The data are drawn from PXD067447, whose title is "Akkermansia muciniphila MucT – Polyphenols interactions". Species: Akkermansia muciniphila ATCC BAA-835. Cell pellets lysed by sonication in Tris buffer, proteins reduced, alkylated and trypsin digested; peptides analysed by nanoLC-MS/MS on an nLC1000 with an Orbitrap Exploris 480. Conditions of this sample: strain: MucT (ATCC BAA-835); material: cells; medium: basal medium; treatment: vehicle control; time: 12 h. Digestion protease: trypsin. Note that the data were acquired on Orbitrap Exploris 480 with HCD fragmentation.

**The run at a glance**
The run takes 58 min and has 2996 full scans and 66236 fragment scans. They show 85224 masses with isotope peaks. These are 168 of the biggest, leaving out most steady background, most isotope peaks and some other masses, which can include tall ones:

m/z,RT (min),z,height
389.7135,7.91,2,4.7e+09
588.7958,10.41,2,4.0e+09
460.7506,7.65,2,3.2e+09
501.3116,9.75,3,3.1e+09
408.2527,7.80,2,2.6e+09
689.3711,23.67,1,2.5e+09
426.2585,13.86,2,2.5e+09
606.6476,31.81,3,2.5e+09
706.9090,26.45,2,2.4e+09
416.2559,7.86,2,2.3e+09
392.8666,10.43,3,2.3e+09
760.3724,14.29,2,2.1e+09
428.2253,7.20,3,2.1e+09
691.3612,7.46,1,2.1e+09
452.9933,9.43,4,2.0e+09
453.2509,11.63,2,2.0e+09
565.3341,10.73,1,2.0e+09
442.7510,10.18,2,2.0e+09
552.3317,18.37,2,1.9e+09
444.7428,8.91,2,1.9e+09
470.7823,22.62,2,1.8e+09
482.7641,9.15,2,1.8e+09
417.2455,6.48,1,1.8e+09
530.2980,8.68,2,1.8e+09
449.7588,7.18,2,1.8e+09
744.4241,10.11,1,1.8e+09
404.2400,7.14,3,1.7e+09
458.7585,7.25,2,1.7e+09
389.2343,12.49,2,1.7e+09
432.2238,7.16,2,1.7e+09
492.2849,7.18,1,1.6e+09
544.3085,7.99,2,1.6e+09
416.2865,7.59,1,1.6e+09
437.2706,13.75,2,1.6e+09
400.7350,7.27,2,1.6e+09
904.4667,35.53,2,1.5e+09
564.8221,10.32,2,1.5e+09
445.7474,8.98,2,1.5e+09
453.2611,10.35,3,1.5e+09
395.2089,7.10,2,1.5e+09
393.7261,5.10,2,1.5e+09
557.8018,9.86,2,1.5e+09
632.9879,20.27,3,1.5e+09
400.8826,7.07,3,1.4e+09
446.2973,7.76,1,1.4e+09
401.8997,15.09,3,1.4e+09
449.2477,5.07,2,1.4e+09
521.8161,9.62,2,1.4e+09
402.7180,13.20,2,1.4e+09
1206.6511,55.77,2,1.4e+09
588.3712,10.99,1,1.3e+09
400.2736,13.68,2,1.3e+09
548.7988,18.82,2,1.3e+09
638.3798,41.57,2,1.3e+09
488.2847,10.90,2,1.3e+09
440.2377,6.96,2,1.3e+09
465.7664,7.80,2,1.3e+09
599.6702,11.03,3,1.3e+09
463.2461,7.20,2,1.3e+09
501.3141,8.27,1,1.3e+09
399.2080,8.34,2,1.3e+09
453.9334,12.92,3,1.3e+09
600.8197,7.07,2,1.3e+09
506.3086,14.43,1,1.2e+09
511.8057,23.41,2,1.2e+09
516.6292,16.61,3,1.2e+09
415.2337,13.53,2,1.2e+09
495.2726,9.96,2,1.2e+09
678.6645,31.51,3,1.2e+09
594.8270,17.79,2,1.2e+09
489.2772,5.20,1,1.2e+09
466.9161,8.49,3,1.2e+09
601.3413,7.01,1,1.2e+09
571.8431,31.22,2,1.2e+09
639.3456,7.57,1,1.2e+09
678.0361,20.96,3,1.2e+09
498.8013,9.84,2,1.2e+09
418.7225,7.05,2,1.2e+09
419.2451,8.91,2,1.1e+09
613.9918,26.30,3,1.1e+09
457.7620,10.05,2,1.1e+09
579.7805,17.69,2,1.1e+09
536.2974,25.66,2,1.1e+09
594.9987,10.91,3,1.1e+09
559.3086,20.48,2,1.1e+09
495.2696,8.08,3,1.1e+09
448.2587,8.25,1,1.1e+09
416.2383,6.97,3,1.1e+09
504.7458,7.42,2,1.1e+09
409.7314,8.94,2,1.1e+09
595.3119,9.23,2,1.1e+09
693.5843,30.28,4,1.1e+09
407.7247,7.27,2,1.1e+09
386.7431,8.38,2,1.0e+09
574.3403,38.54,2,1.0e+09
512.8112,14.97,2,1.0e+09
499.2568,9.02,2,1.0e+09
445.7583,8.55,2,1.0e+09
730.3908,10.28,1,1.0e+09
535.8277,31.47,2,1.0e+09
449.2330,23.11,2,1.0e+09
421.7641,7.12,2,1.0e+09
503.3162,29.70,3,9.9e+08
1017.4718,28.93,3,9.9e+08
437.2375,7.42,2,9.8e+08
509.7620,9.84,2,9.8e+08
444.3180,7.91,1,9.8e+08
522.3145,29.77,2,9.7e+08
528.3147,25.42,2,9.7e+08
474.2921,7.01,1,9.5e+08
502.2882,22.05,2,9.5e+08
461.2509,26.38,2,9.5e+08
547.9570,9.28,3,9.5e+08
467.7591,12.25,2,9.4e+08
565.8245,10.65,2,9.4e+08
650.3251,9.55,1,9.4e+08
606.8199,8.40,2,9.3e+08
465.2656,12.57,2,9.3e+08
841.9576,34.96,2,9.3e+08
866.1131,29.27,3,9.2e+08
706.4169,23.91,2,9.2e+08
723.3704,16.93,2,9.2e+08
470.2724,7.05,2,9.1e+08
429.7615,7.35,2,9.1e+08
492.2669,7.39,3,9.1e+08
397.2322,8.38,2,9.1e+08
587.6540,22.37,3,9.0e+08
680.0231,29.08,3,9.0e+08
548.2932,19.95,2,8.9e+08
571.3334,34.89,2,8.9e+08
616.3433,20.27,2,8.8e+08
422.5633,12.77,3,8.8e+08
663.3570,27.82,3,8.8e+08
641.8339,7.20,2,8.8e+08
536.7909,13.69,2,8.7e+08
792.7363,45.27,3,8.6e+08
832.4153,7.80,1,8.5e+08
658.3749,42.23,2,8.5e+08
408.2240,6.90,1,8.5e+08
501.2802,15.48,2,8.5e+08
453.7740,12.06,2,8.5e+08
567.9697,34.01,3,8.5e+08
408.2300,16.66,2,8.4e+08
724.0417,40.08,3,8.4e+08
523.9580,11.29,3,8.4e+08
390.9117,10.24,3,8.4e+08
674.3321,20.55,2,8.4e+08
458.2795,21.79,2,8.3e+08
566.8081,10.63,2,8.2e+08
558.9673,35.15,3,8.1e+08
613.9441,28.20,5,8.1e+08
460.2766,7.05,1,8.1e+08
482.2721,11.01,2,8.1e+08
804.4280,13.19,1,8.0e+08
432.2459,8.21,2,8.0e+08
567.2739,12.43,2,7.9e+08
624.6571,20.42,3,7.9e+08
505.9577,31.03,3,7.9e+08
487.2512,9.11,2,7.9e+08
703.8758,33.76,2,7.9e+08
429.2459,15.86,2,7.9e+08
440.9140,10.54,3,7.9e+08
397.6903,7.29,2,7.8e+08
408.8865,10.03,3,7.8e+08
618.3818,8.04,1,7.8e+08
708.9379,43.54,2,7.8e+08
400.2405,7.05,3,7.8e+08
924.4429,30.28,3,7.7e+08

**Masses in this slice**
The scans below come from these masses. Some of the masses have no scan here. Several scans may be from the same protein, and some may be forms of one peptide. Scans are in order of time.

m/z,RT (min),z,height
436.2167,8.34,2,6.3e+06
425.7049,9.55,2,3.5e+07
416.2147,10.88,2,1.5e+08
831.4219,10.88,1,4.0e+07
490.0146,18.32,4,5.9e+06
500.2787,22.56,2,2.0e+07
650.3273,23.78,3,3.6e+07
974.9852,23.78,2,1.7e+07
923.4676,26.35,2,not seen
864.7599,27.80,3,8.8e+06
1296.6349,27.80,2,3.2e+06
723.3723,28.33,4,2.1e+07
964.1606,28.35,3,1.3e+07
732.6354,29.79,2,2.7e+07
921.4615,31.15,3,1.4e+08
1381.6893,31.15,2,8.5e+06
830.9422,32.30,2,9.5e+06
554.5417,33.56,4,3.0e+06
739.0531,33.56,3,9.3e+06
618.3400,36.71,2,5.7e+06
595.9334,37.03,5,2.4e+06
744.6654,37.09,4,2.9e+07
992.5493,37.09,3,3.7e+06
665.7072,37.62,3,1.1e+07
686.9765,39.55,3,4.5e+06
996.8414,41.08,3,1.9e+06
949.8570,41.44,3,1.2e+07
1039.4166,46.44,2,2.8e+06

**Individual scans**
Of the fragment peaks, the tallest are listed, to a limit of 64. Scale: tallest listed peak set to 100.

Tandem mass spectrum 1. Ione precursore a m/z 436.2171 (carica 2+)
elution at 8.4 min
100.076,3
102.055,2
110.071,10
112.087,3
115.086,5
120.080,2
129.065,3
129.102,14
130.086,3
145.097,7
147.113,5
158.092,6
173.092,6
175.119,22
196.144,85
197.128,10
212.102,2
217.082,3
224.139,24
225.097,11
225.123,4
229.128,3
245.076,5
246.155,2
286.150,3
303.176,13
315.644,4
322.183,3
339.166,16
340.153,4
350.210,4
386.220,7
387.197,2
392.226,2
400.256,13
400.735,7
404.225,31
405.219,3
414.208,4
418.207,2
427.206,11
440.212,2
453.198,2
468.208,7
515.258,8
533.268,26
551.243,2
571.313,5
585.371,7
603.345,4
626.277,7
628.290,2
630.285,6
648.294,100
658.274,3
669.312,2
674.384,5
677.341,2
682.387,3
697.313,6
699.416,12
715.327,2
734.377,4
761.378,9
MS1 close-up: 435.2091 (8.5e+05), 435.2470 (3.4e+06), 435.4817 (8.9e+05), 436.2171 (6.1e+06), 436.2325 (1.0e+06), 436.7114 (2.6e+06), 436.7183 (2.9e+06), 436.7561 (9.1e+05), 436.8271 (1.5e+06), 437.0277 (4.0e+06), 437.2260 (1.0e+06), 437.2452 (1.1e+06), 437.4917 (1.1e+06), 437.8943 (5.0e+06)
Shortlist: none found

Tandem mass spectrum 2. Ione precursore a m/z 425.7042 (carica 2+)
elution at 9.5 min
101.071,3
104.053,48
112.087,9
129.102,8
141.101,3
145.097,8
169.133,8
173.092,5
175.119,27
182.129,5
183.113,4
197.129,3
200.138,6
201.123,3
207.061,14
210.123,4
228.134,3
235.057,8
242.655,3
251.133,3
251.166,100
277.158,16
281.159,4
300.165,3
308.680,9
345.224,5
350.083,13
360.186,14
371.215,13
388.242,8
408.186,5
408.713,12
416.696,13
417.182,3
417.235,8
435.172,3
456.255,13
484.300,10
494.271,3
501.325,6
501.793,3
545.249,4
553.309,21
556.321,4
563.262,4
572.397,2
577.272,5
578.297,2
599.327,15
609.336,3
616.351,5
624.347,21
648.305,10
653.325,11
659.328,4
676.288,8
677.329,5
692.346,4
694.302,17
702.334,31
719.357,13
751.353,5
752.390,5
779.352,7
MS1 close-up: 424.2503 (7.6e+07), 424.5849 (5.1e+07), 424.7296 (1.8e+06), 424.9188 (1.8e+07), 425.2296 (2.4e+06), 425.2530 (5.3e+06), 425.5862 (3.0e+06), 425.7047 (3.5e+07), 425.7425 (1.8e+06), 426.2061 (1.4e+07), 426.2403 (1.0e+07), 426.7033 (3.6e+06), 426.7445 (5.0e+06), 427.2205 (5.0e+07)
Shortlist:
#1 MCDIGRR (confidence 0.99)
Protein: Class II aldolase/adducin family protein (Amuc_1829, B2UN36)
Fragment matches: 175.119 (y1), 388.242 (y3), 501.325 (y4), 251.166 (y4^2), 616.351 (y5), 308.680 (y5^2), 719.357 (y6), 360.186 (y6^2), 235.057 (b2), 350.083 (b3), 676.288 (b6), 371.215 (y3-NH3), 484.300 (y4-NH3), 242.655 (y4-NH3^2), 599.327 (y5-NH3), 300.165 (y5-NH3^2), 702.334 (y6-NH3), 207.061 (a2), 416.696 (precursor-H2O^2), 104.053 (imm. M), 112.087 (imm. R-NH3)

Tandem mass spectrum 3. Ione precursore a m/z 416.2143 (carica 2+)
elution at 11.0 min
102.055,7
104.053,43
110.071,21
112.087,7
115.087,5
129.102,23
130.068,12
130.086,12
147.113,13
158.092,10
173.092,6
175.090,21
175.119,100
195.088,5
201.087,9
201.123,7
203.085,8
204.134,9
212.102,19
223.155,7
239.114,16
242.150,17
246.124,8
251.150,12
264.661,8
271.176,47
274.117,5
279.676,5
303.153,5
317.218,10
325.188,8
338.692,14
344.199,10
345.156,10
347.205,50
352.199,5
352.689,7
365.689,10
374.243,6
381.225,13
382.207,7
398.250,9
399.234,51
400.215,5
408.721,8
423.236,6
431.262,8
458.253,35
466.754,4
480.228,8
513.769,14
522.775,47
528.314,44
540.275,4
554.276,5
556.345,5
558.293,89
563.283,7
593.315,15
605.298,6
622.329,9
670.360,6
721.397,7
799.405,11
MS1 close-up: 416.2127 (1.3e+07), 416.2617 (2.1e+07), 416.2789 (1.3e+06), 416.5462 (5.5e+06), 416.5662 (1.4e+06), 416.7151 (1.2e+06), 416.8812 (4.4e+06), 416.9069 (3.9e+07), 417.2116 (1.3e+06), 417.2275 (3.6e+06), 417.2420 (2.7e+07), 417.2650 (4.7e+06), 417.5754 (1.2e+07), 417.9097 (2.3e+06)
Shortlist:
#1 THIAMMK (confidence 0.99)
Protein: Class II aldolase/adducin family protein (Amuc_1829, B2UN36)
Fragment matches: 147.113 (y1), 480.228 (y4), 593.315 (y5), 365.689 (y6^2), 239.114 (b2), 352.199 (b3), 423.236 (b4), 554.276 (b5), 129.102 (y1-H2O), 130.086 (y1-NH3), 104.053 (imm. M), 110.071 (imm. H)

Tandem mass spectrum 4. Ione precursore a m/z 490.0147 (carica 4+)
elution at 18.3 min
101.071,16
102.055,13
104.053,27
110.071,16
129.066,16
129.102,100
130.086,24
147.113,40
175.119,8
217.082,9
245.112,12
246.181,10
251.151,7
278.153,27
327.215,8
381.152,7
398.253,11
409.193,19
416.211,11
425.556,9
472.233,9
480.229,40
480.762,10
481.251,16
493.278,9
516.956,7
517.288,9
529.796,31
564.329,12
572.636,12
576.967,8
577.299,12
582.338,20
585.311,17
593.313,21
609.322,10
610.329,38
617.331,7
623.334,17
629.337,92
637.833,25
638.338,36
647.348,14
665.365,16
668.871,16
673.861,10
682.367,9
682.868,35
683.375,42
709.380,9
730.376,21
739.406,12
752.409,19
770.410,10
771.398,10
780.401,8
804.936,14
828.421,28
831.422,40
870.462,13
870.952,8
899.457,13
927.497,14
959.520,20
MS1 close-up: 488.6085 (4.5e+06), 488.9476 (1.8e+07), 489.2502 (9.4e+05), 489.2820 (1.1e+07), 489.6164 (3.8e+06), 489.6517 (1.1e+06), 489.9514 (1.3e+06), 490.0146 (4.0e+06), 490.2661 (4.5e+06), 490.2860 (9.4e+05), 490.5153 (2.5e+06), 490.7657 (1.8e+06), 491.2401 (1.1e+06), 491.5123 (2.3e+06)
Compared with scan 3, this peptide measures about 1125.62 Da heavier. The peaks in common include scan 3's y1, y4 and y5.
Shortlist:
#1 AGIRPSTSEVKTHIAMMK (confidence 0.99)
Protein: Class II aldolase/adducin family protein (Amuc_1829, B2UN36)
Fragment matches: 147.113 (y1), 278.153 (y2), 409.193 (y3), 480.229 (y4), 593.313 (y5), 730.376 (y6), 831.422 (y7), 416.211 (y7^2), 959.520 (y8), 529.796 (y9^2), 637.833 (y11^2), 425.556 (y11^3), 780.401 (y14^2), 572.636 (y15^3), 610.329 (y16^3), 629.337 (y17^3), 129.066 (b2), 398.253 (b4), 582.338 (b6), 683.375 (b7), 770.410 (b8), 899.457 (b9), 682.868 (b13^2), 739.406 (b14^2), 493.278 (b14^3), 516.956 (b15^3), 129.102 (y1-H2O), 130.086 (y1-NH3), 585.311 (y10-H2O^2), 771.398 (y14-H2O^2), 564.329 (b6-H2O), 665.365 (b7-H2O), 752.409 (b8-H2O), 673.861 (b13-H2O^2), 101.071 (a2), 217.082 (int. SE), 251.151 (int. HI), 327.215 (int. GIR), 102.055 (imm. E), 104.053 (imm. M), 110.071 (imm. H), 517.288 (b15^3 M+1), 638.338 (y11^2 M+1)

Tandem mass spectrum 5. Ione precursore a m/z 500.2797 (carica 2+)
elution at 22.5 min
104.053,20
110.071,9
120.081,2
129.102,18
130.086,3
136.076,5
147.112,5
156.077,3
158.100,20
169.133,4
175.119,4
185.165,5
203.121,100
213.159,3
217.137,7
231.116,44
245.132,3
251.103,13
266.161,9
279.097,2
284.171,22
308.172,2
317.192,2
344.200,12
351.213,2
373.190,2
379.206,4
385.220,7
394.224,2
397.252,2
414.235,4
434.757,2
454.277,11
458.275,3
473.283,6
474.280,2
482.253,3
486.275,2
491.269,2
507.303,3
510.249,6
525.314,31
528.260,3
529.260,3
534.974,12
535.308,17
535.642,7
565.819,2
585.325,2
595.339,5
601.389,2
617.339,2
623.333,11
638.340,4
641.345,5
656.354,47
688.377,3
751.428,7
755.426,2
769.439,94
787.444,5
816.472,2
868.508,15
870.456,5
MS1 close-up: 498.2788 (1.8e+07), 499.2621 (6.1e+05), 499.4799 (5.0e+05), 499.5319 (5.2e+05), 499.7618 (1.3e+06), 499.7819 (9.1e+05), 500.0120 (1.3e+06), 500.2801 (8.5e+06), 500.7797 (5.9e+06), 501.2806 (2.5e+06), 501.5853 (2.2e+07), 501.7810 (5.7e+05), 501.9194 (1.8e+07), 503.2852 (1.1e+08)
Shortlist:
#1 MVLMAGLHK (confidence 0.99)
Protein: Class II aldolase/adducin family protein (Amuc_1829, B2UN36)
Fragment matches: 147.112 (y1), 284.171 (y2), 397.252 (y3), 454.277 (y4), 525.314 (y5), 656.354 (y6), 769.439 (y7), 385.220 (y7^2), 868.508 (y8), 434.757 (y8^2), 231.116 (b2), 344.200 (b3), 129.102 (y1-H2O), 130.086 (y1-NH3), 266.161 (y2-H2O), 203.121 (a2), 491.269 (precursor-H2O^2), 185.165 (int. VL-CO), 213.159 (int. VL), 217.137 (int. LM-CO), 245.132 (int. LM), 308.172 (int. GLH), 373.190 (int. LMAG), 379.206 (int. AGLH), 104.053 (imm. M), 110.071 (imm. H)

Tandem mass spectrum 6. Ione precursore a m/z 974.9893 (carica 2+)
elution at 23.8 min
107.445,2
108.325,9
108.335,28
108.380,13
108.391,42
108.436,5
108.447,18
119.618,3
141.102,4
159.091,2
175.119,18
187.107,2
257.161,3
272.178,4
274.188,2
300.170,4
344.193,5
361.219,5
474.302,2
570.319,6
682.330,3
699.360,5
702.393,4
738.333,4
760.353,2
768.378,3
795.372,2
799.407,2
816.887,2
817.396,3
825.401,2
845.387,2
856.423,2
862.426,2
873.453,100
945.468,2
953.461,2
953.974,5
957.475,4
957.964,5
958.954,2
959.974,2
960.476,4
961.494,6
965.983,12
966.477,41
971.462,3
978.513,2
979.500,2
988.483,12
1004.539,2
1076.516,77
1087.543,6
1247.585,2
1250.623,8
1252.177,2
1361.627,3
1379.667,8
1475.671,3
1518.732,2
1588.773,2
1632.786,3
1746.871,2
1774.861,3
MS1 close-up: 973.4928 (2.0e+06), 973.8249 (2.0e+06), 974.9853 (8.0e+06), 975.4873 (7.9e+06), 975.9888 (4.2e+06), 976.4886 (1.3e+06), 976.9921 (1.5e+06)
Shortlist:
#1 LWNREYVDGNGGNISVR (confidence 0.99)
Protein: Class II aldolase/adducin family protein (Amuc_1829, B2UN36)
Fragment matches: 175.119 (y1), 274.188 (y2), 361.219 (y3), 474.302 (y4), 702.393 (y7), 873.453 (y9), 988.483 (y10), 1087.543 (y11), 1250.623 (y12), 1379.667 (y13), 768.378 (y14^2), 825.401 (y15^2), 300.170 (b2), 570.319 (b4), 699.360 (b5), 862.426 (b6), 961.494 (b7), 1076.516 (b8), 1247.585 (b10), 1361.627 (b12), 1475.671 (b13), 738.333 (b13^2), 1588.773 (b14), 1774.861 (b16), 257.161 (y2-NH3), 344.193 (y3-NH3), 799.407 (y8-NH3), 856.423 (y9-NH3), 971.462 (y10-NH3), 1518.732 (y14-NH3), 1632.786 (y15-NH3), 816.887 (y15-NH3^2), 682.330 (b5-NH3), 845.387 (b6-NH3), 272.178 (a2), 1746.871 (a16), 965.983 (precursor-H2O^2), 966.477 (precursor-NH3^2), 187.107 (int. SV), 159.091 (imm. W), 817.396 (y15-NH3^2 M+1)

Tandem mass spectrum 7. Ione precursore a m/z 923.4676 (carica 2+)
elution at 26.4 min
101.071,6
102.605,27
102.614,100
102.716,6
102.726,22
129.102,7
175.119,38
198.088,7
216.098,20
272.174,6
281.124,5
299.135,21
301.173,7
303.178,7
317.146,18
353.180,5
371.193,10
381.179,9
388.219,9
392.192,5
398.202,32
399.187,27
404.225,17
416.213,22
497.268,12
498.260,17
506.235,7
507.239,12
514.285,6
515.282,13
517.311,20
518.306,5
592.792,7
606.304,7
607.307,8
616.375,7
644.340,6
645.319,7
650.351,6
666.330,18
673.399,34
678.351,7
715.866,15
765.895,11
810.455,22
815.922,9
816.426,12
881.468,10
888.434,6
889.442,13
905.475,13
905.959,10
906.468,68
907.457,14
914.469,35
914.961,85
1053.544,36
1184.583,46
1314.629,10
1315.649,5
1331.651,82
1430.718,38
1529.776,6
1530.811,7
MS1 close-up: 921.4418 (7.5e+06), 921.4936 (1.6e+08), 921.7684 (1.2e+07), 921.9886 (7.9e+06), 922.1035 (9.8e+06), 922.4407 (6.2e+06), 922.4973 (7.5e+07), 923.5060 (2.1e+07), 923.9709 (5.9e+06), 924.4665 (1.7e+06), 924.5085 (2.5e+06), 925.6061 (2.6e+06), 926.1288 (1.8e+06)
Shortlist:
#1 QSTVVFMENHGVITGAR (confidence 0.99)
Protein: Class II aldolase/adducin family protein (Amuc_1829, B2UN36)
Fragment matches: 175.119 (y1), 303.178 (y3), 404.225 (y4), 517.311 (y5), 616.375 (y6), 673.399 (y7), 810.455 (y8), 1053.544 (y10), 1184.583 (y11), 592.792 (y11^2), 1331.651 (y12), 666.330 (y12^2), 1430.718 (y13), 715.866 (y13^2), 1529.776 (y14), 815.922 (y15^2), 216.098 (b2), 317.146 (b3), 416.213 (b4), 515.282 (b5), 1314.629 (y12-NH3), 198.088 (b2-H2O), 299.135 (b3-H2O), 398.202 (b4-H2O), 399.187 (b4-NH3), 497.268 (b5-H2O), 498.260 (b5-NH3), 644.340 (b6-H2O), 645.319 (b6-NH3), 101.071 (a1), 388.219 (a4), 914.469 (precursor-H2O^2), 914.961 (precursor-NH3^2), 816.426 (y15^2 M+1)

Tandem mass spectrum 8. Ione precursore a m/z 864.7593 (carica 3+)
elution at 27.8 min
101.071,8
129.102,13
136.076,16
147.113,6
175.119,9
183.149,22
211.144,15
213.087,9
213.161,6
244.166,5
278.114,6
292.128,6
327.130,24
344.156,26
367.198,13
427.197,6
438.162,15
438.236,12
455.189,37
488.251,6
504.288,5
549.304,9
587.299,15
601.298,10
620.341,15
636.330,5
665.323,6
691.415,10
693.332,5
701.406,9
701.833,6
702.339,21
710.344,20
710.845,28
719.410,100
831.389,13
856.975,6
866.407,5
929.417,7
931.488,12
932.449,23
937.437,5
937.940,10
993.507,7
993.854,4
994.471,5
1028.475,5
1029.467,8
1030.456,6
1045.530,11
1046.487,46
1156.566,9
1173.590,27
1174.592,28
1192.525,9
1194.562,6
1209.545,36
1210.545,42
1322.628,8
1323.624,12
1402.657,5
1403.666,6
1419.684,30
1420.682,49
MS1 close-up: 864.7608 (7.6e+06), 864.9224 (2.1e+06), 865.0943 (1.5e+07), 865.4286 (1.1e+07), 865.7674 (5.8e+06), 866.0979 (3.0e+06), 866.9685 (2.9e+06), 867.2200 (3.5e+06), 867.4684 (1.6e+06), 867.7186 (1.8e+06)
Shortlist:
#1 KSIGYAVPDNQPLYNTETYAGYK (confidence 0.99)
Protein: Class II aldolase/adducin family protein (Amuc_1829, B2UN36)
Fragment matches: 147.113 (y1), 367.198 (y3), 438.236 (y4), 601.298 (y5), 831.389 (y7), 1046.487 (y9), 1209.545 (y10), 1322.628 (y11), 1419.684 (y12), 710.344 (y12^2), 937.437 (y16^2), 549.304 (b5), 620.341 (b6), 719.410 (b7), 931.488 (b9), 1045.530 (b10), 1173.590 (b11), 587.299 (b11^2), 129.102 (y1-H2O), 1028.475 (y9-H2O), 1192.525 (y10-NH3), 1402.657 (y12-NH3), 701.833 (y12-NH3^2), 1156.566 (b11-NH3), 691.415 (a7), 183.149 (int. PL-CO), 211.144 (int. PL), 213.087 (int. PD), 278.114 (int. YN), 292.128 (int. GYA), 327.130 (int. PDN), 455.189 (int. PDNQ), 488.251 (int. PLYN), 665.323 (int. PDNQPL), 101.071 (imm. Q), 136.076 (imm. Y), 710.845 (y12^2 M+1), 937.940 (y16^2 M+1), 1174.592 (b11 M+1), 1210.545 (y10 M+1), 1323.624 (y11 M+1), 1403.666 (y12-NH3 M+1), 1420.682 (y12 M+1)

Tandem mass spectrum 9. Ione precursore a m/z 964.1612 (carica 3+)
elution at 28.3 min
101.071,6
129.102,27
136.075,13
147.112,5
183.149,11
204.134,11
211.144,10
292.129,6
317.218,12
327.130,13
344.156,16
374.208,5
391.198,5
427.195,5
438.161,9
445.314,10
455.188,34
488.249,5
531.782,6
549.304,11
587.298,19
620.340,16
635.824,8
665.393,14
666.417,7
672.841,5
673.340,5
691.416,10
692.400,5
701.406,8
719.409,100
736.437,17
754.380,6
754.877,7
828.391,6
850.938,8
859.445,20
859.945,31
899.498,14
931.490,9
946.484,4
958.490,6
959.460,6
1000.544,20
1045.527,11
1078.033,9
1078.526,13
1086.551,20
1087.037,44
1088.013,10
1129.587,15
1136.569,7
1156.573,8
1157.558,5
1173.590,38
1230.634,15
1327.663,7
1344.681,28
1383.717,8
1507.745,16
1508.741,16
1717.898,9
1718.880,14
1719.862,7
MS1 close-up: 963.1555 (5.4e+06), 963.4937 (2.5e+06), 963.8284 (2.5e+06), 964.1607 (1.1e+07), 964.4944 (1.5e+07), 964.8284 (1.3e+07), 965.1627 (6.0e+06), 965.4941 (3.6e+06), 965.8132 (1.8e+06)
Against scan 8, the neutral mass is about 298.21 Da heavier. Recurring here: that scan's b5, b6, b7, b9, b10, b11, b11^2 and y1. Moved by the same mass: scan 8's y3 to 665.393 (y6 here), y4 to 736.437 (y7 here), y5 to 899.498 (y8 here), y7 to 1129.587 (y10 here), y9 to 1344.681 (y12 here).
Shortlist:
#1 KSIGYAVPDNQPLYNTETYAGYKLGK (confidence 0.99)
Protein: Class II aldolase/adducin family protein (Amuc_1829, B2UN36)
Fragment matches: 147.112 (y1), 204.134 (y2), 317.218 (y3), 445.314 (y4), 665.393 (y6), 736.437 (y7), 899.498 (y8), 1000.544 (y9), 1129.587 (y10), 1230.634 (y11), 1344.681 (y12), 672.841 (y12^2), 1507.745 (y13), 754.380 (y13^2), 1717.898 (y15), 859.445 (y15^2), 549.304 (b5), 620.340 (b6), 719.409 (b7), 931.490 (b9), 1045.527 (b10), 1173.590 (b11), 587.298 (b11^2), 635.824 (b12^2), 1383.717 (b13), 1078.033 (b19^2), 129.102 (y1-H2O), 1327.663 (y12-NH3), 850.938 (y15-NH3^2), 701.406 (b7-H2O), 1156.573 (b11-NH3), 691.416 (a7), 958.490 (precursor-NH3^3), 183.149 (int. PL-CO), 211.144 (int. PL), 292.129 (int. GYA), 327.130 (int. PDN), 374.208 (int. PLY), 391.198 (int. LYN), 455.188 (int. PDNQ), 488.249 (int. PLYN), 101.071 (imm. Q), 136.075 (imm. Y), 673.340 (y12^2 M+1), 754.877 (y13^2 M+1), 859.945 (y15^2 M+1), 1078.526 (b19^2 M+1), 1508.741 (y13 M+1)

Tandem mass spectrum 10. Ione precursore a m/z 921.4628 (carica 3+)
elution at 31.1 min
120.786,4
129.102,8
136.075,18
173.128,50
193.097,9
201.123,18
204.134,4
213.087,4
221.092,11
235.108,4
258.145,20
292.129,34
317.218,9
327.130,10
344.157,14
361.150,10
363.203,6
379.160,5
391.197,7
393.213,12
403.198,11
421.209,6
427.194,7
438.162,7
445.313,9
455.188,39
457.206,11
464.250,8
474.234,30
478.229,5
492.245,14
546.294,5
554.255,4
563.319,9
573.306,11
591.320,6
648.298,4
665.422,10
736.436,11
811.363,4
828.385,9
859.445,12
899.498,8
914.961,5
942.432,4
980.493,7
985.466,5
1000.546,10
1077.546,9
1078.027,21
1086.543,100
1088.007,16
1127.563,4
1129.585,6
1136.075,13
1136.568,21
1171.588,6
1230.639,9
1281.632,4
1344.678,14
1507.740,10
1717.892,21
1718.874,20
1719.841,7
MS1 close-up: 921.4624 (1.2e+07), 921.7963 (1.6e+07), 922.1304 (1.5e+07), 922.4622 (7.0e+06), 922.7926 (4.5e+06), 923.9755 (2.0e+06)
Relative to scan 9, this peptide measures about 128.10 Da lighter. Recurring here: scan 9's y8, y9, y10, y11, y12, y13, y15 and y15^2. Shifted by that mass: that scan's b5 to 421.209 (b4 here), b6 to 492.245 (b5 here), b7 to 591.320 (b6 here).
Shortlist:
#1 SIGYAVPDNQPLYNTETYAGYKLGK (confidence 0.99)
Protein: Class II aldolase/adducin family protein (Amuc_1829, B2UN36)
Fragment matches: 204.134 (y2), 317.218 (y3), 445.313 (y4), 736.436 (y7), 899.498 (y8), 1000.546 (y9), 1129.585 (y10), 1230.639 (y11), 1344.678 (y12), 1507.740 (y13), 1717.892 (y15), 859.445 (y15^2), 980.493 (y17^2), 1086.543 (y19^2), 1136.075 (y20^2), 1171.588 (y21^2), 1281.632 (y23^2), 201.123 (b2), 258.145 (b3), 421.209 (b4), 492.245 (b5), 591.320 (b6), 129.102 (y1-H2O), 914.961 (y16-NH3^2), 1078.027 (y19-NH3^2), 1127.563 (y20-NH3^2), 403.198 (b4-H2O), 474.234 (b5-H2O), 573.306 (b6-H2O), 173.128 (a2), 393.213 (a4), 464.250 (a5), 563.319 (a6), 193.097 (int. GY-CO), 213.087 (int. PD), 221.092 (int. GY), 235.108 (int. YA), 292.129 (int. GYA), 327.130 (int. PDN), 361.150 (int. YNT-H2O), 379.160 (int. YNT), 391.197 (int. LYN), 455.188 (int. PDNQ), 136.075 (imm. Y), 1136.568 (y20^2 M+1)

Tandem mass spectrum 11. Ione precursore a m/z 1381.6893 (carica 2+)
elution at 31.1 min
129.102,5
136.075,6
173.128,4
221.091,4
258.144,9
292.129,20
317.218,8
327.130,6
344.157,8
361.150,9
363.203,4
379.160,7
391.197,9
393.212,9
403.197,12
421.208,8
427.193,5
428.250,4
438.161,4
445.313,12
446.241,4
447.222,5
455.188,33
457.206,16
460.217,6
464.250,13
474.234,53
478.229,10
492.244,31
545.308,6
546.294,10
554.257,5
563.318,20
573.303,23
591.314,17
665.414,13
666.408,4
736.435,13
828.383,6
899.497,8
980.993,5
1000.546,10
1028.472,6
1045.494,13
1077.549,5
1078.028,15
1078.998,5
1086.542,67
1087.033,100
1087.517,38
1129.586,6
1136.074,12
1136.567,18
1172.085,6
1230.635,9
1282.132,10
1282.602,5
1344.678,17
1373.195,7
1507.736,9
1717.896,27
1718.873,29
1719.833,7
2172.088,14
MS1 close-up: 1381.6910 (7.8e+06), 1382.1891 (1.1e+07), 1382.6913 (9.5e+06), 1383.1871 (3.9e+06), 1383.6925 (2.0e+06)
Same neutral mass as scan 10, at another charge and at about the same time. Recurring here: that scan's y8, y9, y10, y11, y12, y13, y19^2 and y20^2.
Shortlist:
#1 SIGYAVPDNQPLYNTETYAGYKLGK (confidence 0.99)
Protein: Class II aldolase/adducin family protein (Amuc_1829, B2UN36)
Fragment matches: 317.218 (y3), 445.313 (y4), 736.435 (y7), 899.497 (y8), 1000.546 (y9), 1129.586 (y10), 1230.635 (y11), 1344.678 (y12), 1507.736 (y13), 1086.542 (y19^2), 1136.074 (y20^2), 258.144 (b3), 421.208 (b4), 492.244 (b5), 591.314 (b6), 1045.494 (b10), 129.102 (y1-H2O), 1078.028 (y19-NH3^2), 403.197 (b4-H2O), 474.234 (b5-H2O), 573.303 (b6-H2O), 1028.472 (b10-NH3), 173.128 (a2), 393.212 (a4), 464.250 (a5), 563.318 (a6), 221.091 (int. GY), 292.129 (int. GYA), 327.130 (int. PDN), 361.150 (int. YNT-H2O), 379.160 (int. YNT), 391.197 (int. LYN), 455.188 (int. PDNQ), 136.075 (imm. Y), 1136.567 (y20^2 M+1)

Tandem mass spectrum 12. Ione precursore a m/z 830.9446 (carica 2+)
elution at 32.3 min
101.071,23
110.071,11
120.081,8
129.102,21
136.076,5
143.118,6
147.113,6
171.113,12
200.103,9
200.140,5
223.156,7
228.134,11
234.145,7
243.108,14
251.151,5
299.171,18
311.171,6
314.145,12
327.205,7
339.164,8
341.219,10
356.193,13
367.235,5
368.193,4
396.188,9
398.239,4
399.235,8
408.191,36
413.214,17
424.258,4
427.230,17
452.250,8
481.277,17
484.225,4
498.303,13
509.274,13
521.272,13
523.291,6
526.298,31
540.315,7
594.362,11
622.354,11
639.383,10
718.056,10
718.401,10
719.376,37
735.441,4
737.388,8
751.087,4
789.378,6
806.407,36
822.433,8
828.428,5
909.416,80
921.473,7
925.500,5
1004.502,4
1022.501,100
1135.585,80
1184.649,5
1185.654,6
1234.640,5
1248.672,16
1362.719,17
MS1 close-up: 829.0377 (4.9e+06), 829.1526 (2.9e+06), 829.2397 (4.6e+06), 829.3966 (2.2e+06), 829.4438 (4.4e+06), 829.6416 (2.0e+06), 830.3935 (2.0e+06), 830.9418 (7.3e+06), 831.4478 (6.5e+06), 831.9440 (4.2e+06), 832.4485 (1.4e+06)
Shortlist:
#1 VAQNLLLCSPTLC(+71.04)SK (confidence 0.90)
Protein: Class II aldolase/adducin family protein (Amuc_1829, B2UN36)
Fragment matches: 147.113 (y1), 234.145 (y2), 408.191 (y3), 521.272 (y4), 719.376 (y6), 806.407 (y7), 909.416 (y8), 1022.501 (y9), 1135.585 (y10), 1248.672 (y11), 1362.719 (y12), 171.113 (b2), 299.171 (b3), 413.214 (b4), 526.298 (b5), 639.383 (b6), 129.102 (y1-H2O), 789.378 (y7-NH3), 396.188 (b4-NH3), 509.274 (b5-NH3), 622.354 (b6-NH3), 735.441 (b7-NH3), 143.118 (a2), 498.303 (a5), 822.433 (precursor-NH3^2), 200.103 (int. AQ), 200.140 (int. NL-CO), 228.134 (int. NL), 243.108 (int. QN), 314.145 (int. AQN), 341.219 (int. NLL), 356.193 (int. QNL), 427.230 (int. AQNL), 101.071 (imm. Q)

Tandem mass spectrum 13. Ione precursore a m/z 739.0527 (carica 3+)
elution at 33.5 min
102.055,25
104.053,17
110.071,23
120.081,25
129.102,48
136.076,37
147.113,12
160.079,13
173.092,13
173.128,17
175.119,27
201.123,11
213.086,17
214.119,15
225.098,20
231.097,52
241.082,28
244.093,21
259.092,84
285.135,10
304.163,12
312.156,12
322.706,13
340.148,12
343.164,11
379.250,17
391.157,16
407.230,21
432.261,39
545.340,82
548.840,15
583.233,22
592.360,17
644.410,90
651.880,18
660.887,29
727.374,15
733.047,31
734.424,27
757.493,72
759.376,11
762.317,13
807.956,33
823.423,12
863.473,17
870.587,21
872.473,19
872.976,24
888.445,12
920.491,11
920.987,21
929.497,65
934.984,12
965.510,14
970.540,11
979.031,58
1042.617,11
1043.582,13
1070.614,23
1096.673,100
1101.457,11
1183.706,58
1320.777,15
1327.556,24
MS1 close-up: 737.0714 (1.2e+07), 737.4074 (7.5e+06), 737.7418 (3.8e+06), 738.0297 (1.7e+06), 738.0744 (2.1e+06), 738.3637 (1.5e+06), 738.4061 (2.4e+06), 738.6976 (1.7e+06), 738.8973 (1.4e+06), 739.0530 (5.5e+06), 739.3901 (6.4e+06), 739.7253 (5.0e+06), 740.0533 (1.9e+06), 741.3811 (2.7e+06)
Shortlist:
#1 EEVNEFFHSPEILVIKER (confidence 0.99)
Protein: Class II aldolase/adducin family protein (Amuc_1829, B2UN36)
Fragment matches: 175.119 (y1), 304.163 (y2), 432.261 (y3), 545.340 (y4), 644.410 (y5), 322.706 (y5^2), 757.493 (y6), 379.250 (y6^2), 870.587 (y7), 1096.673 (y9), 548.840 (y9^2), 1183.706 (y10), 592.360 (y10^2), 1320.777 (y11), 660.887 (y11^2), 734.424 (y12^2), 807.956 (y13^2), 872.473 (y14^2), 929.497 (y15^2), 979.031 (y16^2), 259.092 (b2), 651.880 (y11-H2O^2), 863.473 (y14-H2O^2), 920.491 (y15-H2O^2), 920.987 (y15-NH3^2), 241.082 (b2-H2O), 340.148 (b3-H2O), 583.233 (b5-H2O), 1101.457 (b9-H2O), 1327.556 (b11-H2O), 102.055 (a1), 231.097 (a2), 733.047 (precursor-H2O^3), 214.119 (int. VN), 225.098 (int. HS), 244.093 (int. NE), 285.135 (int. FH), 343.164 (int. EVN), 110.071 (imm. H), 120.081 (imm. F), 872.976 (y14^2 M+1)

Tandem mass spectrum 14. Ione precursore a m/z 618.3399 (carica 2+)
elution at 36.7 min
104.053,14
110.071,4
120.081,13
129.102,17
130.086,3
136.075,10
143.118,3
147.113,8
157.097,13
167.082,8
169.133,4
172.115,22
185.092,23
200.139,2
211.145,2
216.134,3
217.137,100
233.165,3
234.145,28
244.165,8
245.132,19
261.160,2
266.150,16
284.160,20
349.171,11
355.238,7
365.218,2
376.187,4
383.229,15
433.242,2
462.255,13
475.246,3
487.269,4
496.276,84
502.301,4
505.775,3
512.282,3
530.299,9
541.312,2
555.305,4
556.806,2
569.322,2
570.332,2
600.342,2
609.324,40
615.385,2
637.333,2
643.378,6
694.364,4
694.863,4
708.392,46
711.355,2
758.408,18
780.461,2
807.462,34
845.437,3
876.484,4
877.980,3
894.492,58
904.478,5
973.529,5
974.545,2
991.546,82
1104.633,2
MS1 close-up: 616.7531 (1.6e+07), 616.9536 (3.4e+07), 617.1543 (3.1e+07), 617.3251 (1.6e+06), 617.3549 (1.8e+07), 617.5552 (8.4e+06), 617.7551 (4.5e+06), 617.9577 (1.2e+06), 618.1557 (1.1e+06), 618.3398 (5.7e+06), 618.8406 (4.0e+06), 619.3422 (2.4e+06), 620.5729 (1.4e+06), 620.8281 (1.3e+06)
Shortlist:
#1 MLPSVVFLDSK (confidence 0.99)
Protein: Thioredoxin family protein (Amuc_2067, B2UPA6)
Fragment matches: 147.113 (y1), 234.145 (y2), 349.171 (y3), 462.255 (y4), 609.324 (y5), 708.392 (y6), 807.462 (y7), 894.492 (y8), 991.546 (y9), 496.276 (y9^2), 1104.633 (y10), 245.132 (b2), 129.102 (y1-H2O), 130.086 (y1-NH3), 216.134 (y2-H2O), 876.484 (y8-H2O), 973.529 (y9-H2O), 487.269 (y9-H2O^2), 217.137 (a2), 157.097 (int. PS-CO), 167.082 (int. PS-H2O), 185.092 (int. PS), 211.145 (int. LP), 233.165 (int. FL-CO), 261.160 (int. FL), 266.150 (int. PSV-H2O), 284.160 (int. PSV), 376.187 (int. FLD), 383.229 (int. PSVV), 433.242 (int. SVVF), 530.299 (int. PSVVF), 643.378 (int. PSVVFL), 104.053 (imm. M), 120.081 (imm. F)

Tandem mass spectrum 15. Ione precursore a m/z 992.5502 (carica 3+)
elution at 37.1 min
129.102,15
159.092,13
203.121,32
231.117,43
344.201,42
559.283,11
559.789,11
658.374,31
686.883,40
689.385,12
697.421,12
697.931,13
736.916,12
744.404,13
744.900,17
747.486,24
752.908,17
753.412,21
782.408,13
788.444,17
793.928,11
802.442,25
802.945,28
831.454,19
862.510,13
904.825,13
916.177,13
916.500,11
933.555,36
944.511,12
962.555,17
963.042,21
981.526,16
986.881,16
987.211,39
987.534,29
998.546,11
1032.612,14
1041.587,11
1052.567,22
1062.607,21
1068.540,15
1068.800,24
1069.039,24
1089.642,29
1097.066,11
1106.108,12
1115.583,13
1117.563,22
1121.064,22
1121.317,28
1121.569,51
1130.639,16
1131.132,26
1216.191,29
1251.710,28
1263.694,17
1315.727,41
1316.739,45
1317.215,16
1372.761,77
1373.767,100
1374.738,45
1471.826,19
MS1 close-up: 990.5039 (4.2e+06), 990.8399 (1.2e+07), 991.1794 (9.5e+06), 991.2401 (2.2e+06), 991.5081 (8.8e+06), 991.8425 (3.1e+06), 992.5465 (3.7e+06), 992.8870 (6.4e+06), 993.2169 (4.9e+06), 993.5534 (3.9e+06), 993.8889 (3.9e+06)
Shortlist:
#1 MVLMAGLHKAPLNQVGPEGVADFLAIRK (confidence 0.90)
Protein: Class II aldolase/adducin family protein (Amuc_1829, B2UN36)
Fragment matches: 747.486 (y6), 862.510 (y7), 933.555 (y8), 1032.612 (y9), 1089.642 (y10), 1315.727 (y12), 658.374 (y12^2), 1372.761 (y13), 686.883 (y13^2), 1471.826 (y14), 1130.639 (y21^2), 1316.739 (y25^2), 231.117 (b2), 344.201 (b3), 981.526 (b9), 1052.567 (b10), 752.908 (b14^2), 802.442 (b15^2), 129.102 (y1-H2O), 744.404 (b14-NH3^2), 793.928 (b15-NH3^2), 203.121 (a2), 986.881 (precursor-NH3^3), 744.900 (b14-NH3^2 M+1), 753.412 (b14^2 M+1), 802.945 (b15^2 M+1), 987.211 (precursor-NH3^3 M+1), 1131.132 (y21^2 M+1), 1373.767 (y13 M+1)

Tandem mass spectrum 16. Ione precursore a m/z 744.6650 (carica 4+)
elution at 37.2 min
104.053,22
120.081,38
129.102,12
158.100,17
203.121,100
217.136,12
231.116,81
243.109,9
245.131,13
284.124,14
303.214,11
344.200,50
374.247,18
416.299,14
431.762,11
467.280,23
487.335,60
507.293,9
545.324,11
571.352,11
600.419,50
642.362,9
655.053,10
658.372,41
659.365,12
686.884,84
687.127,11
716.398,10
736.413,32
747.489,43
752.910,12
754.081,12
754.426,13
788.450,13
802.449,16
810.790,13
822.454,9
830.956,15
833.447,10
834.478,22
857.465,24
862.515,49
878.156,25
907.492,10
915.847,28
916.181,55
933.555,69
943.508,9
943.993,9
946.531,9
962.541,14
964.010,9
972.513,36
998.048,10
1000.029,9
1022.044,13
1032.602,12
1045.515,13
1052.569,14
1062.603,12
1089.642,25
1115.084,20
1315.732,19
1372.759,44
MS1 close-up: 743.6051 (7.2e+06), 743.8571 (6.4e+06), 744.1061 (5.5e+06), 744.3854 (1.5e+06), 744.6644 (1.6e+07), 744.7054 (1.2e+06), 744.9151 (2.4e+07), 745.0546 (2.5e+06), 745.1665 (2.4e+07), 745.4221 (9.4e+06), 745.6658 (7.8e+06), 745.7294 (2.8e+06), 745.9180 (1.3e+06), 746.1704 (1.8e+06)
The same neutral mass as scan 15, in a different charge state and at about the same time. The peaks in common include that scan's y6, y7, y8, y10, y12, y12^2, y13 and y13^2.
Shortlist:
#1 MVLMAGLHKAPLNQVGPEGVADFLAIRK (confidence 0.99)
Protein: Class II aldolase/adducin family protein (Amuc_1829, B2UN36)
Fragment matches: 303.214 (y2), 416.299 (y3), 487.335 (y4), 600.419 (y5), 747.489 (y6), 374.247 (y6^2), 862.515 (y7), 431.762 (y7^2), 933.555 (y8), 467.280 (y8^2), 1089.642 (y10), 545.324 (y10^2), 1315.732 (y12), 658.372 (y12^2), 1372.759 (y13), 686.884 (y13^2), 736.413 (y14^2), 857.465 (y16^2), 962.541 (y18^2), 998.048 (y19^2), 754.081 (y21^3), 810.790 (y23^3), 834.478 (y24^3), 878.156 (y25^3), 915.847 (y26^3), 231.116 (b2), 344.200 (b3), 1052.569 (b10), 752.910 (b14^2), 802.449 (b15^2), 830.956 (b16^2), 943.993 (b18^2), 972.513 (b19^2), 1022.044 (b20^2), 1115.084 (b22^2), 129.102 (y1-H2O), 964.010 (b19-NH3^2), 203.121 (a2), 217.136 (int. LM-CO), 243.109 (int. NQ), 245.131 (int. LM), 284.124 (int. GPE), 104.053 (imm. M), 120.081 (imm. F), 916.181 (y26^3 M+1)

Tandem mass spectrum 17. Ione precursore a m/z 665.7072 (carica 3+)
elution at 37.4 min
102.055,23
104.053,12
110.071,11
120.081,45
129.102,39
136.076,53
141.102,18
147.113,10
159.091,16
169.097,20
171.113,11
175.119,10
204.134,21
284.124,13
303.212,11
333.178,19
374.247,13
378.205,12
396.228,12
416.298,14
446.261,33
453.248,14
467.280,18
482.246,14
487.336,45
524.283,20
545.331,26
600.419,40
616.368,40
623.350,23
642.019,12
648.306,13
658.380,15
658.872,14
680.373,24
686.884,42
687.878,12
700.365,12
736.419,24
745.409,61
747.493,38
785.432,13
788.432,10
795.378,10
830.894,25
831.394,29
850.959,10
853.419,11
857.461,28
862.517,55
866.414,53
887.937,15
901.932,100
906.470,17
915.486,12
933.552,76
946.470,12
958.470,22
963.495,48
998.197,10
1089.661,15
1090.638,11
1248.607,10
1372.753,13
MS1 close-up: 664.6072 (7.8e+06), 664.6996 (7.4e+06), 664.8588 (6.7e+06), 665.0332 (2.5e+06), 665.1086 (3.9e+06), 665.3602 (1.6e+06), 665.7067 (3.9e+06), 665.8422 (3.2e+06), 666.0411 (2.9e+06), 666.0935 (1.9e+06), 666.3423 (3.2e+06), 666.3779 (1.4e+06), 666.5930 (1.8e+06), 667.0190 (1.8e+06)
Relative to scan 15, the neutral mass is about 980.53 Da lighter. Recurring here: that scan's y6, y7, y8, y12^2, y13 and y13^2.
Shortlist:
#1 APLNQVGPEGVADFLAIRK (confidence 0.99)
Protein: Class II aldolase/adducin family protein (Amuc_1829, B2UN36)
Fragment matches: 147.113 (y1), 303.212 (y2), 416.298 (y3), 487.336 (y4), 600.419 (y5), 747.493 (y6), 374.247 (y6^2), 862.517 (y7), 933.552 (y8), 467.280 (y8^2), 545.331 (y10^2), 658.380 (y12^2), 1372.753 (y13), 686.884 (y13^2), 736.419 (y14^2), 857.461 (y16^2), 169.097 (b2), 396.228 (b4), 524.283 (b5), 623.350 (b6), 680.373 (b7), 906.470 (b9), 963.495 (b10), 1248.607 (b13), 129.102 (y1-H2O), 946.470 (b10-NH3), 141.102 (a2), 171.113 (int. VA), 284.124 (int. GPE), 453.248 (int. PLNQ), 102.055 (imm. E), 120.081 (imm. F)
Probably mixed in: KKAEGEGMEMVGRGEAAAIEAVLEGK, 4+, precursor 665.84. Ions: 204.134 (y2), 333.178 (y3), 446.261 (y4), 616.368 (y6), 700.365 (b7), 745.409 (y7)

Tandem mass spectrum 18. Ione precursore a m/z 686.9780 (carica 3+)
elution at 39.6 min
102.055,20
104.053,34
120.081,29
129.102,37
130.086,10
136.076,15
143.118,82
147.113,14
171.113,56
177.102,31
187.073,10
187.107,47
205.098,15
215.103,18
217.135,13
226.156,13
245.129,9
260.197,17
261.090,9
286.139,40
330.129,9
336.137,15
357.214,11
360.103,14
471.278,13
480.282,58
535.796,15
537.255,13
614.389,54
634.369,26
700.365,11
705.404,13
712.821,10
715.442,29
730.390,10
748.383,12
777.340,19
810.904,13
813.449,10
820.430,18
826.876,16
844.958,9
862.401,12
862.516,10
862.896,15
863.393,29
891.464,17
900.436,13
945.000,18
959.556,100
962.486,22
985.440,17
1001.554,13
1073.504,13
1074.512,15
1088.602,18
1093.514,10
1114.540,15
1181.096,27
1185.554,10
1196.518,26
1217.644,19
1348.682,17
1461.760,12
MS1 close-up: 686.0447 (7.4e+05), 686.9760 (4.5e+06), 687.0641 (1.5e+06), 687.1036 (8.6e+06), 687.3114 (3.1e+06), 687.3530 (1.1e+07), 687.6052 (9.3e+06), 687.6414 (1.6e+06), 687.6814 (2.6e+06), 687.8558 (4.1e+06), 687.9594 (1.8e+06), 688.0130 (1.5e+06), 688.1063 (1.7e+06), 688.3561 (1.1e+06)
Shortlist:
#1 GFMAVEDICMVDMDARQK (confidence 0.99)
Protein: Class II aldolase/adducin family protein (Amuc_1829, B2UN36)
Fragment matches: 147.113 (y1), 748.383 (y6), 1093.514 (y9), 712.821 (y12^2), 777.340 (y13^2), 826.876 (y14^2), 862.401 (y15^2), 205.098 (b2), 336.137 (b3), 863.393 (b8), 1196.518 (b11), 129.102 (y1-H2O), 130.086 (y1-NH3), 177.102 (a2), 102.055 (imm. E), 104.053 (imm. M), 120.081 (imm. F), 862.896 (y15^2 M+1)

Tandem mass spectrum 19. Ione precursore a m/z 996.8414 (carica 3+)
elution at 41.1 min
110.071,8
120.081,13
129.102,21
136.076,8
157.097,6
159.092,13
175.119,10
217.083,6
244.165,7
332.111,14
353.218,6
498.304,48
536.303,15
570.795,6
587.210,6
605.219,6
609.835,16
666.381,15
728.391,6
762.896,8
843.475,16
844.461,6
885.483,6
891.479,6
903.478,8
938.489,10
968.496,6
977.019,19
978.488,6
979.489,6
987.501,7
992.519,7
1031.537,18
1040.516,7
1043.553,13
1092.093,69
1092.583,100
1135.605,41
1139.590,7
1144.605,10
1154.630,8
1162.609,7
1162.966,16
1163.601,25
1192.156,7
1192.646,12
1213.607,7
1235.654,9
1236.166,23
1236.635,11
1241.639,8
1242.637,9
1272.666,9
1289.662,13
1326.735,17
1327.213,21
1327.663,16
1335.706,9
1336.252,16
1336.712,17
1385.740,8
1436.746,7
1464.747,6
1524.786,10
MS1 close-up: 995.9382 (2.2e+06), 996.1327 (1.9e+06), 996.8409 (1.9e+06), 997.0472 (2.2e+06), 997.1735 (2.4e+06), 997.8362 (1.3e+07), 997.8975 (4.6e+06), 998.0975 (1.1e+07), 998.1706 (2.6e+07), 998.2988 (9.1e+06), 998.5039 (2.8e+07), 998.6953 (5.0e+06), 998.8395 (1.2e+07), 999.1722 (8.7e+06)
Shortlist:
#1 SEDWSISPPLPDKVFPWEKYNPVTR with an M+1 precursor (confidence 0.90)
Protein: Class II aldolase/adducin family protein (Amuc_1829, B2UN36)
Fragment matches: 175.119 (y1), 1289.662 (y10), 1436.746 (y11), 938.489 (y15^2), 1043.553 (y17^2), 1092.093 (y18^2), 1135.605 (y19^2), 1192.156 (y20^2), 1235.654 (y21^2), 217.083 (b2), 332.111 (b3), 605.219 (b5), 587.210 (b5-H2O), 120.081 (imm. F), 136.076 (imm. Y), 159.092 (imm. W), 1236.166 (y21^2 M+1)

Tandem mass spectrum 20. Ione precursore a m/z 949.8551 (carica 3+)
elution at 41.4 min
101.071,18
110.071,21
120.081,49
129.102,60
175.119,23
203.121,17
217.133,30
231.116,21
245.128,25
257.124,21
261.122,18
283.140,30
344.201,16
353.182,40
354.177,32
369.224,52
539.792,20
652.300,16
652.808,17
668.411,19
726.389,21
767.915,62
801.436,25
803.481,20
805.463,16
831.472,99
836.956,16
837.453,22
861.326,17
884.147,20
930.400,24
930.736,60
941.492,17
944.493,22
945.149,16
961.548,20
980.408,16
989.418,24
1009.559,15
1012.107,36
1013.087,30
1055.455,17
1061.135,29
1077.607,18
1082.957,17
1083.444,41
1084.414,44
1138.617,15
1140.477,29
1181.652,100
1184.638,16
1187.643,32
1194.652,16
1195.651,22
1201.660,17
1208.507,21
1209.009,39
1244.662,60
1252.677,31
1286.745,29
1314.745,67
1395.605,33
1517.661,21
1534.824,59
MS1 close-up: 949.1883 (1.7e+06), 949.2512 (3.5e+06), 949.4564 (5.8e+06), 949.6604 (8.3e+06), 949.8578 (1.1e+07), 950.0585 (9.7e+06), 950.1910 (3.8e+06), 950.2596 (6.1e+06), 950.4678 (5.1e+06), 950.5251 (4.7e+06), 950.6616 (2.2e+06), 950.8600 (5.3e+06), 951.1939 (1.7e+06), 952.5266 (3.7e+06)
Relative to scan 15, this peptide measures about 128.09 Da lighter. Recurring here: that scan's b2 and b3. Moved by the same mass, divided by the ion's charge: that scan's y8 to 805.463 (y7 here), y10 to 961.548 (y9 here), y12 to 1187.643 (y11 here), y13 to 1244.662 (y12 here), y25^2 to 1252.677 (y24^2 here).
Shortlist:
#1 MVLMAGLHKAPLNQVGPEGVADFLAIR (confidence 0.90)
Protein: Class II aldolase/adducin family protein (Amuc_1829, B2UN36)
Fragment matches: 175.119 (y1), 805.463 (y7), 961.548 (y9), 1187.643 (y11), 1244.662 (y12), 1252.677 (y24^2), 231.116 (b2), 344.201 (b3), 203.121 (a2), 101.071 (imm. Q), 110.071 (imm. H), 120.081 (imm. F)
Probably mixed in: LRDVFSIPSVSLPGQAPDTTVSVLPPR, 3+, precursor 950.19. Ions: 369.224 (y3), 668.411 (y6), 831.472 (b7), 1181.652 (y11), 1201.660 (b11), 1314.745 (b12), 1534.824 (y15)

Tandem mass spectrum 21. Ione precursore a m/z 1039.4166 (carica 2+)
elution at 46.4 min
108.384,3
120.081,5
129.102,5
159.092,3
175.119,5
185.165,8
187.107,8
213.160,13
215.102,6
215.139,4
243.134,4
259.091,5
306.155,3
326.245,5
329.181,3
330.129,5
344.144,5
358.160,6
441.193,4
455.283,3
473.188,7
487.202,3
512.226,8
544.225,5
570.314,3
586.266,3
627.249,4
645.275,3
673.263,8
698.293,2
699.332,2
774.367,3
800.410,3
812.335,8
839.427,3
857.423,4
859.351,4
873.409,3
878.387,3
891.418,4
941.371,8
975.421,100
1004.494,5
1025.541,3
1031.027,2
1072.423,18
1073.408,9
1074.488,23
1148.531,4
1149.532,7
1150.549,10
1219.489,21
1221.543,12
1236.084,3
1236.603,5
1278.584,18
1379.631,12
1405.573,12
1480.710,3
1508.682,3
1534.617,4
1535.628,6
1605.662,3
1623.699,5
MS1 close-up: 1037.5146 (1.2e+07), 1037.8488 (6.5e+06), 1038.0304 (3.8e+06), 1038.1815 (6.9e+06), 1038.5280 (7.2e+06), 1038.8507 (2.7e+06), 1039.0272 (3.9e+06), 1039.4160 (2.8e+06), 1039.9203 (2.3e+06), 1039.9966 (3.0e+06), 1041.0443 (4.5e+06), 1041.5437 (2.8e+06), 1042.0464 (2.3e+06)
Shortlist:
#1 DVEEAEWFMENADAYCR (confidence 0.99)
Protein: Class II aldolase/adducin family protein (Amuc_1829, B2UN36)
Fragment matches: 175.119 (y1), 441.193 (y3), 512.226 (y4), 627.249 (y5), 698.293 (y6), 812.335 (y7), 941.371 (y8), 1072.423 (y9), 1219.489 (y10), 1405.573 (y11), 1534.617 (y12), 1605.662 (y13), 215.102 (b2), 344.144 (b3), 473.188 (b4), 544.225 (b5), 673.263 (b6), 859.351 (b7), 187.107 (a2), 645.275 (a6), 330.129 (int. EEA), 358.160 (int. VEE), 120.081 (imm. F), 159.092 (imm. W), 1535.628 (y12 M+1)

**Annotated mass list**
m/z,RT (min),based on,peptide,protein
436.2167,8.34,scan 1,no label,-
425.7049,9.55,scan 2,MCDIGRR,Class II aldolase/adducin family protein (B2UN36)
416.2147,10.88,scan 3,THIAMMK,Class II aldolase/adducin family protein (B2UN36)
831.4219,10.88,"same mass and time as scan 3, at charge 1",THIAMMK,Class II aldolase/adducin family protein (B2UN36)
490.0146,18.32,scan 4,AGIRPSTSEVKTHIAMMK,Class II aldolase/adducin family protein (B2UN36)
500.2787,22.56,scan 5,MVLMAGLHK,Class II aldolase/adducin family protein (B2UN36)
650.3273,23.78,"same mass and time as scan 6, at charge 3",LWNREYVDGNGGNISVR,Class II aldolase/adducin family protein (B2UN36)
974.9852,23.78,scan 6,LWNREYVDGNGGNISVR,Class II aldolase/adducin family protein (B2UN36)
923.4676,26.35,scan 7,QSTVVFMENHGVITGAR,Class II aldolase/adducin family protein (B2UN36)
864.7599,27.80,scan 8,KSIGYAVPDNQPLYNTETYAGYK,Class II aldolase/adducin family protein (B2UN36)
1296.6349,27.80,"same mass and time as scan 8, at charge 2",KSIGYAVPDNQPLYNTETYAGYK,Class II aldolase/adducin family protein (B2UN36)
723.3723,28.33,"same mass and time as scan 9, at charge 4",KSIGYAVPDNQPLYNTETYAGYKLGK,Class II aldolase/adducin family protein (B2UN36)
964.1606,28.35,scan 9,KSIGYAVPDNQPLYNTETYAGYKLGK,Class II aldolase/adducin family protein (B2UN36)
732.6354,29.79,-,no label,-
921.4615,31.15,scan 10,SIGYAVPDNQPLYNTETYAGYKLGK,Class II aldolase/adducin family protein (B2UN36)
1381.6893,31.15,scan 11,SIGYAVPDNQPLYNTETYAGYKLGK,Class II aldolase/adducin family protein (B2UN36)
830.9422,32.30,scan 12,VAQNLLLCSPTLC(+71.04)SK,Class II aldolase/adducin family protein (B2UN36)
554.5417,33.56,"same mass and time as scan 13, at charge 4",EEVNEFFHSPEILVIKER,Class II aldolase/adducin family protein (B2UN36)
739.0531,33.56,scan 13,EEVNEFFHSPEILVIKER,Class II aldolase/adducin family protein (B2UN36)
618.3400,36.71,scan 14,MLPSVVFLDSK,Thioredoxin family protein (B2UPA6)
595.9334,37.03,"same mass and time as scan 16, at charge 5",MVLMAGLHKAPLNQVGPEGVADFLAIRK,Class II aldolase/adducin family protein (B2UN36)
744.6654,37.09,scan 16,MVLMAGLHKAPLNQVGPEGVADFLAIRK,Class II aldolase/adducin family protein (B2UN36)
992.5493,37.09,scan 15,MVLMAGLHKAPLNQVGPEGVADFLAIRK,Class II aldolase/adducin family protein (B2UN36)
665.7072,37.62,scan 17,APLNQVGPEGVADFLAIRK,Class II aldolase/adducin family protein (B2UN36)
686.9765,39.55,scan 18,GFMAVEDICMVDMDARQK,Class II aldolase/adducin family protein (B2UN36)
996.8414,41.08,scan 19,SEDWSISPPLPDKVFPWEKYNPVTR with an M+1 precursor,Class II aldolase/adducin family protein (B2UN36)
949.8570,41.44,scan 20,MVLMAGLHKAPLNQVGPEGVADFLAIR,Class II aldolase/adducin family protein (B2UN36)
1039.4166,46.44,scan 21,DVEEAEWFMENADAYCR,Class II aldolase/adducin family protein (B2UN36)

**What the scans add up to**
- Scans 2, 3, 4, 5, 6, 7, 8, 9, 10, 11, 12, 13, 15, 16, 17, 18, 19, 20 and 21: 17 peptides of Class II aldolase/adducin family protein (Amuc_1829, B2UN36). These scans cover residues 2-119 and 182-268 of its 271 residues.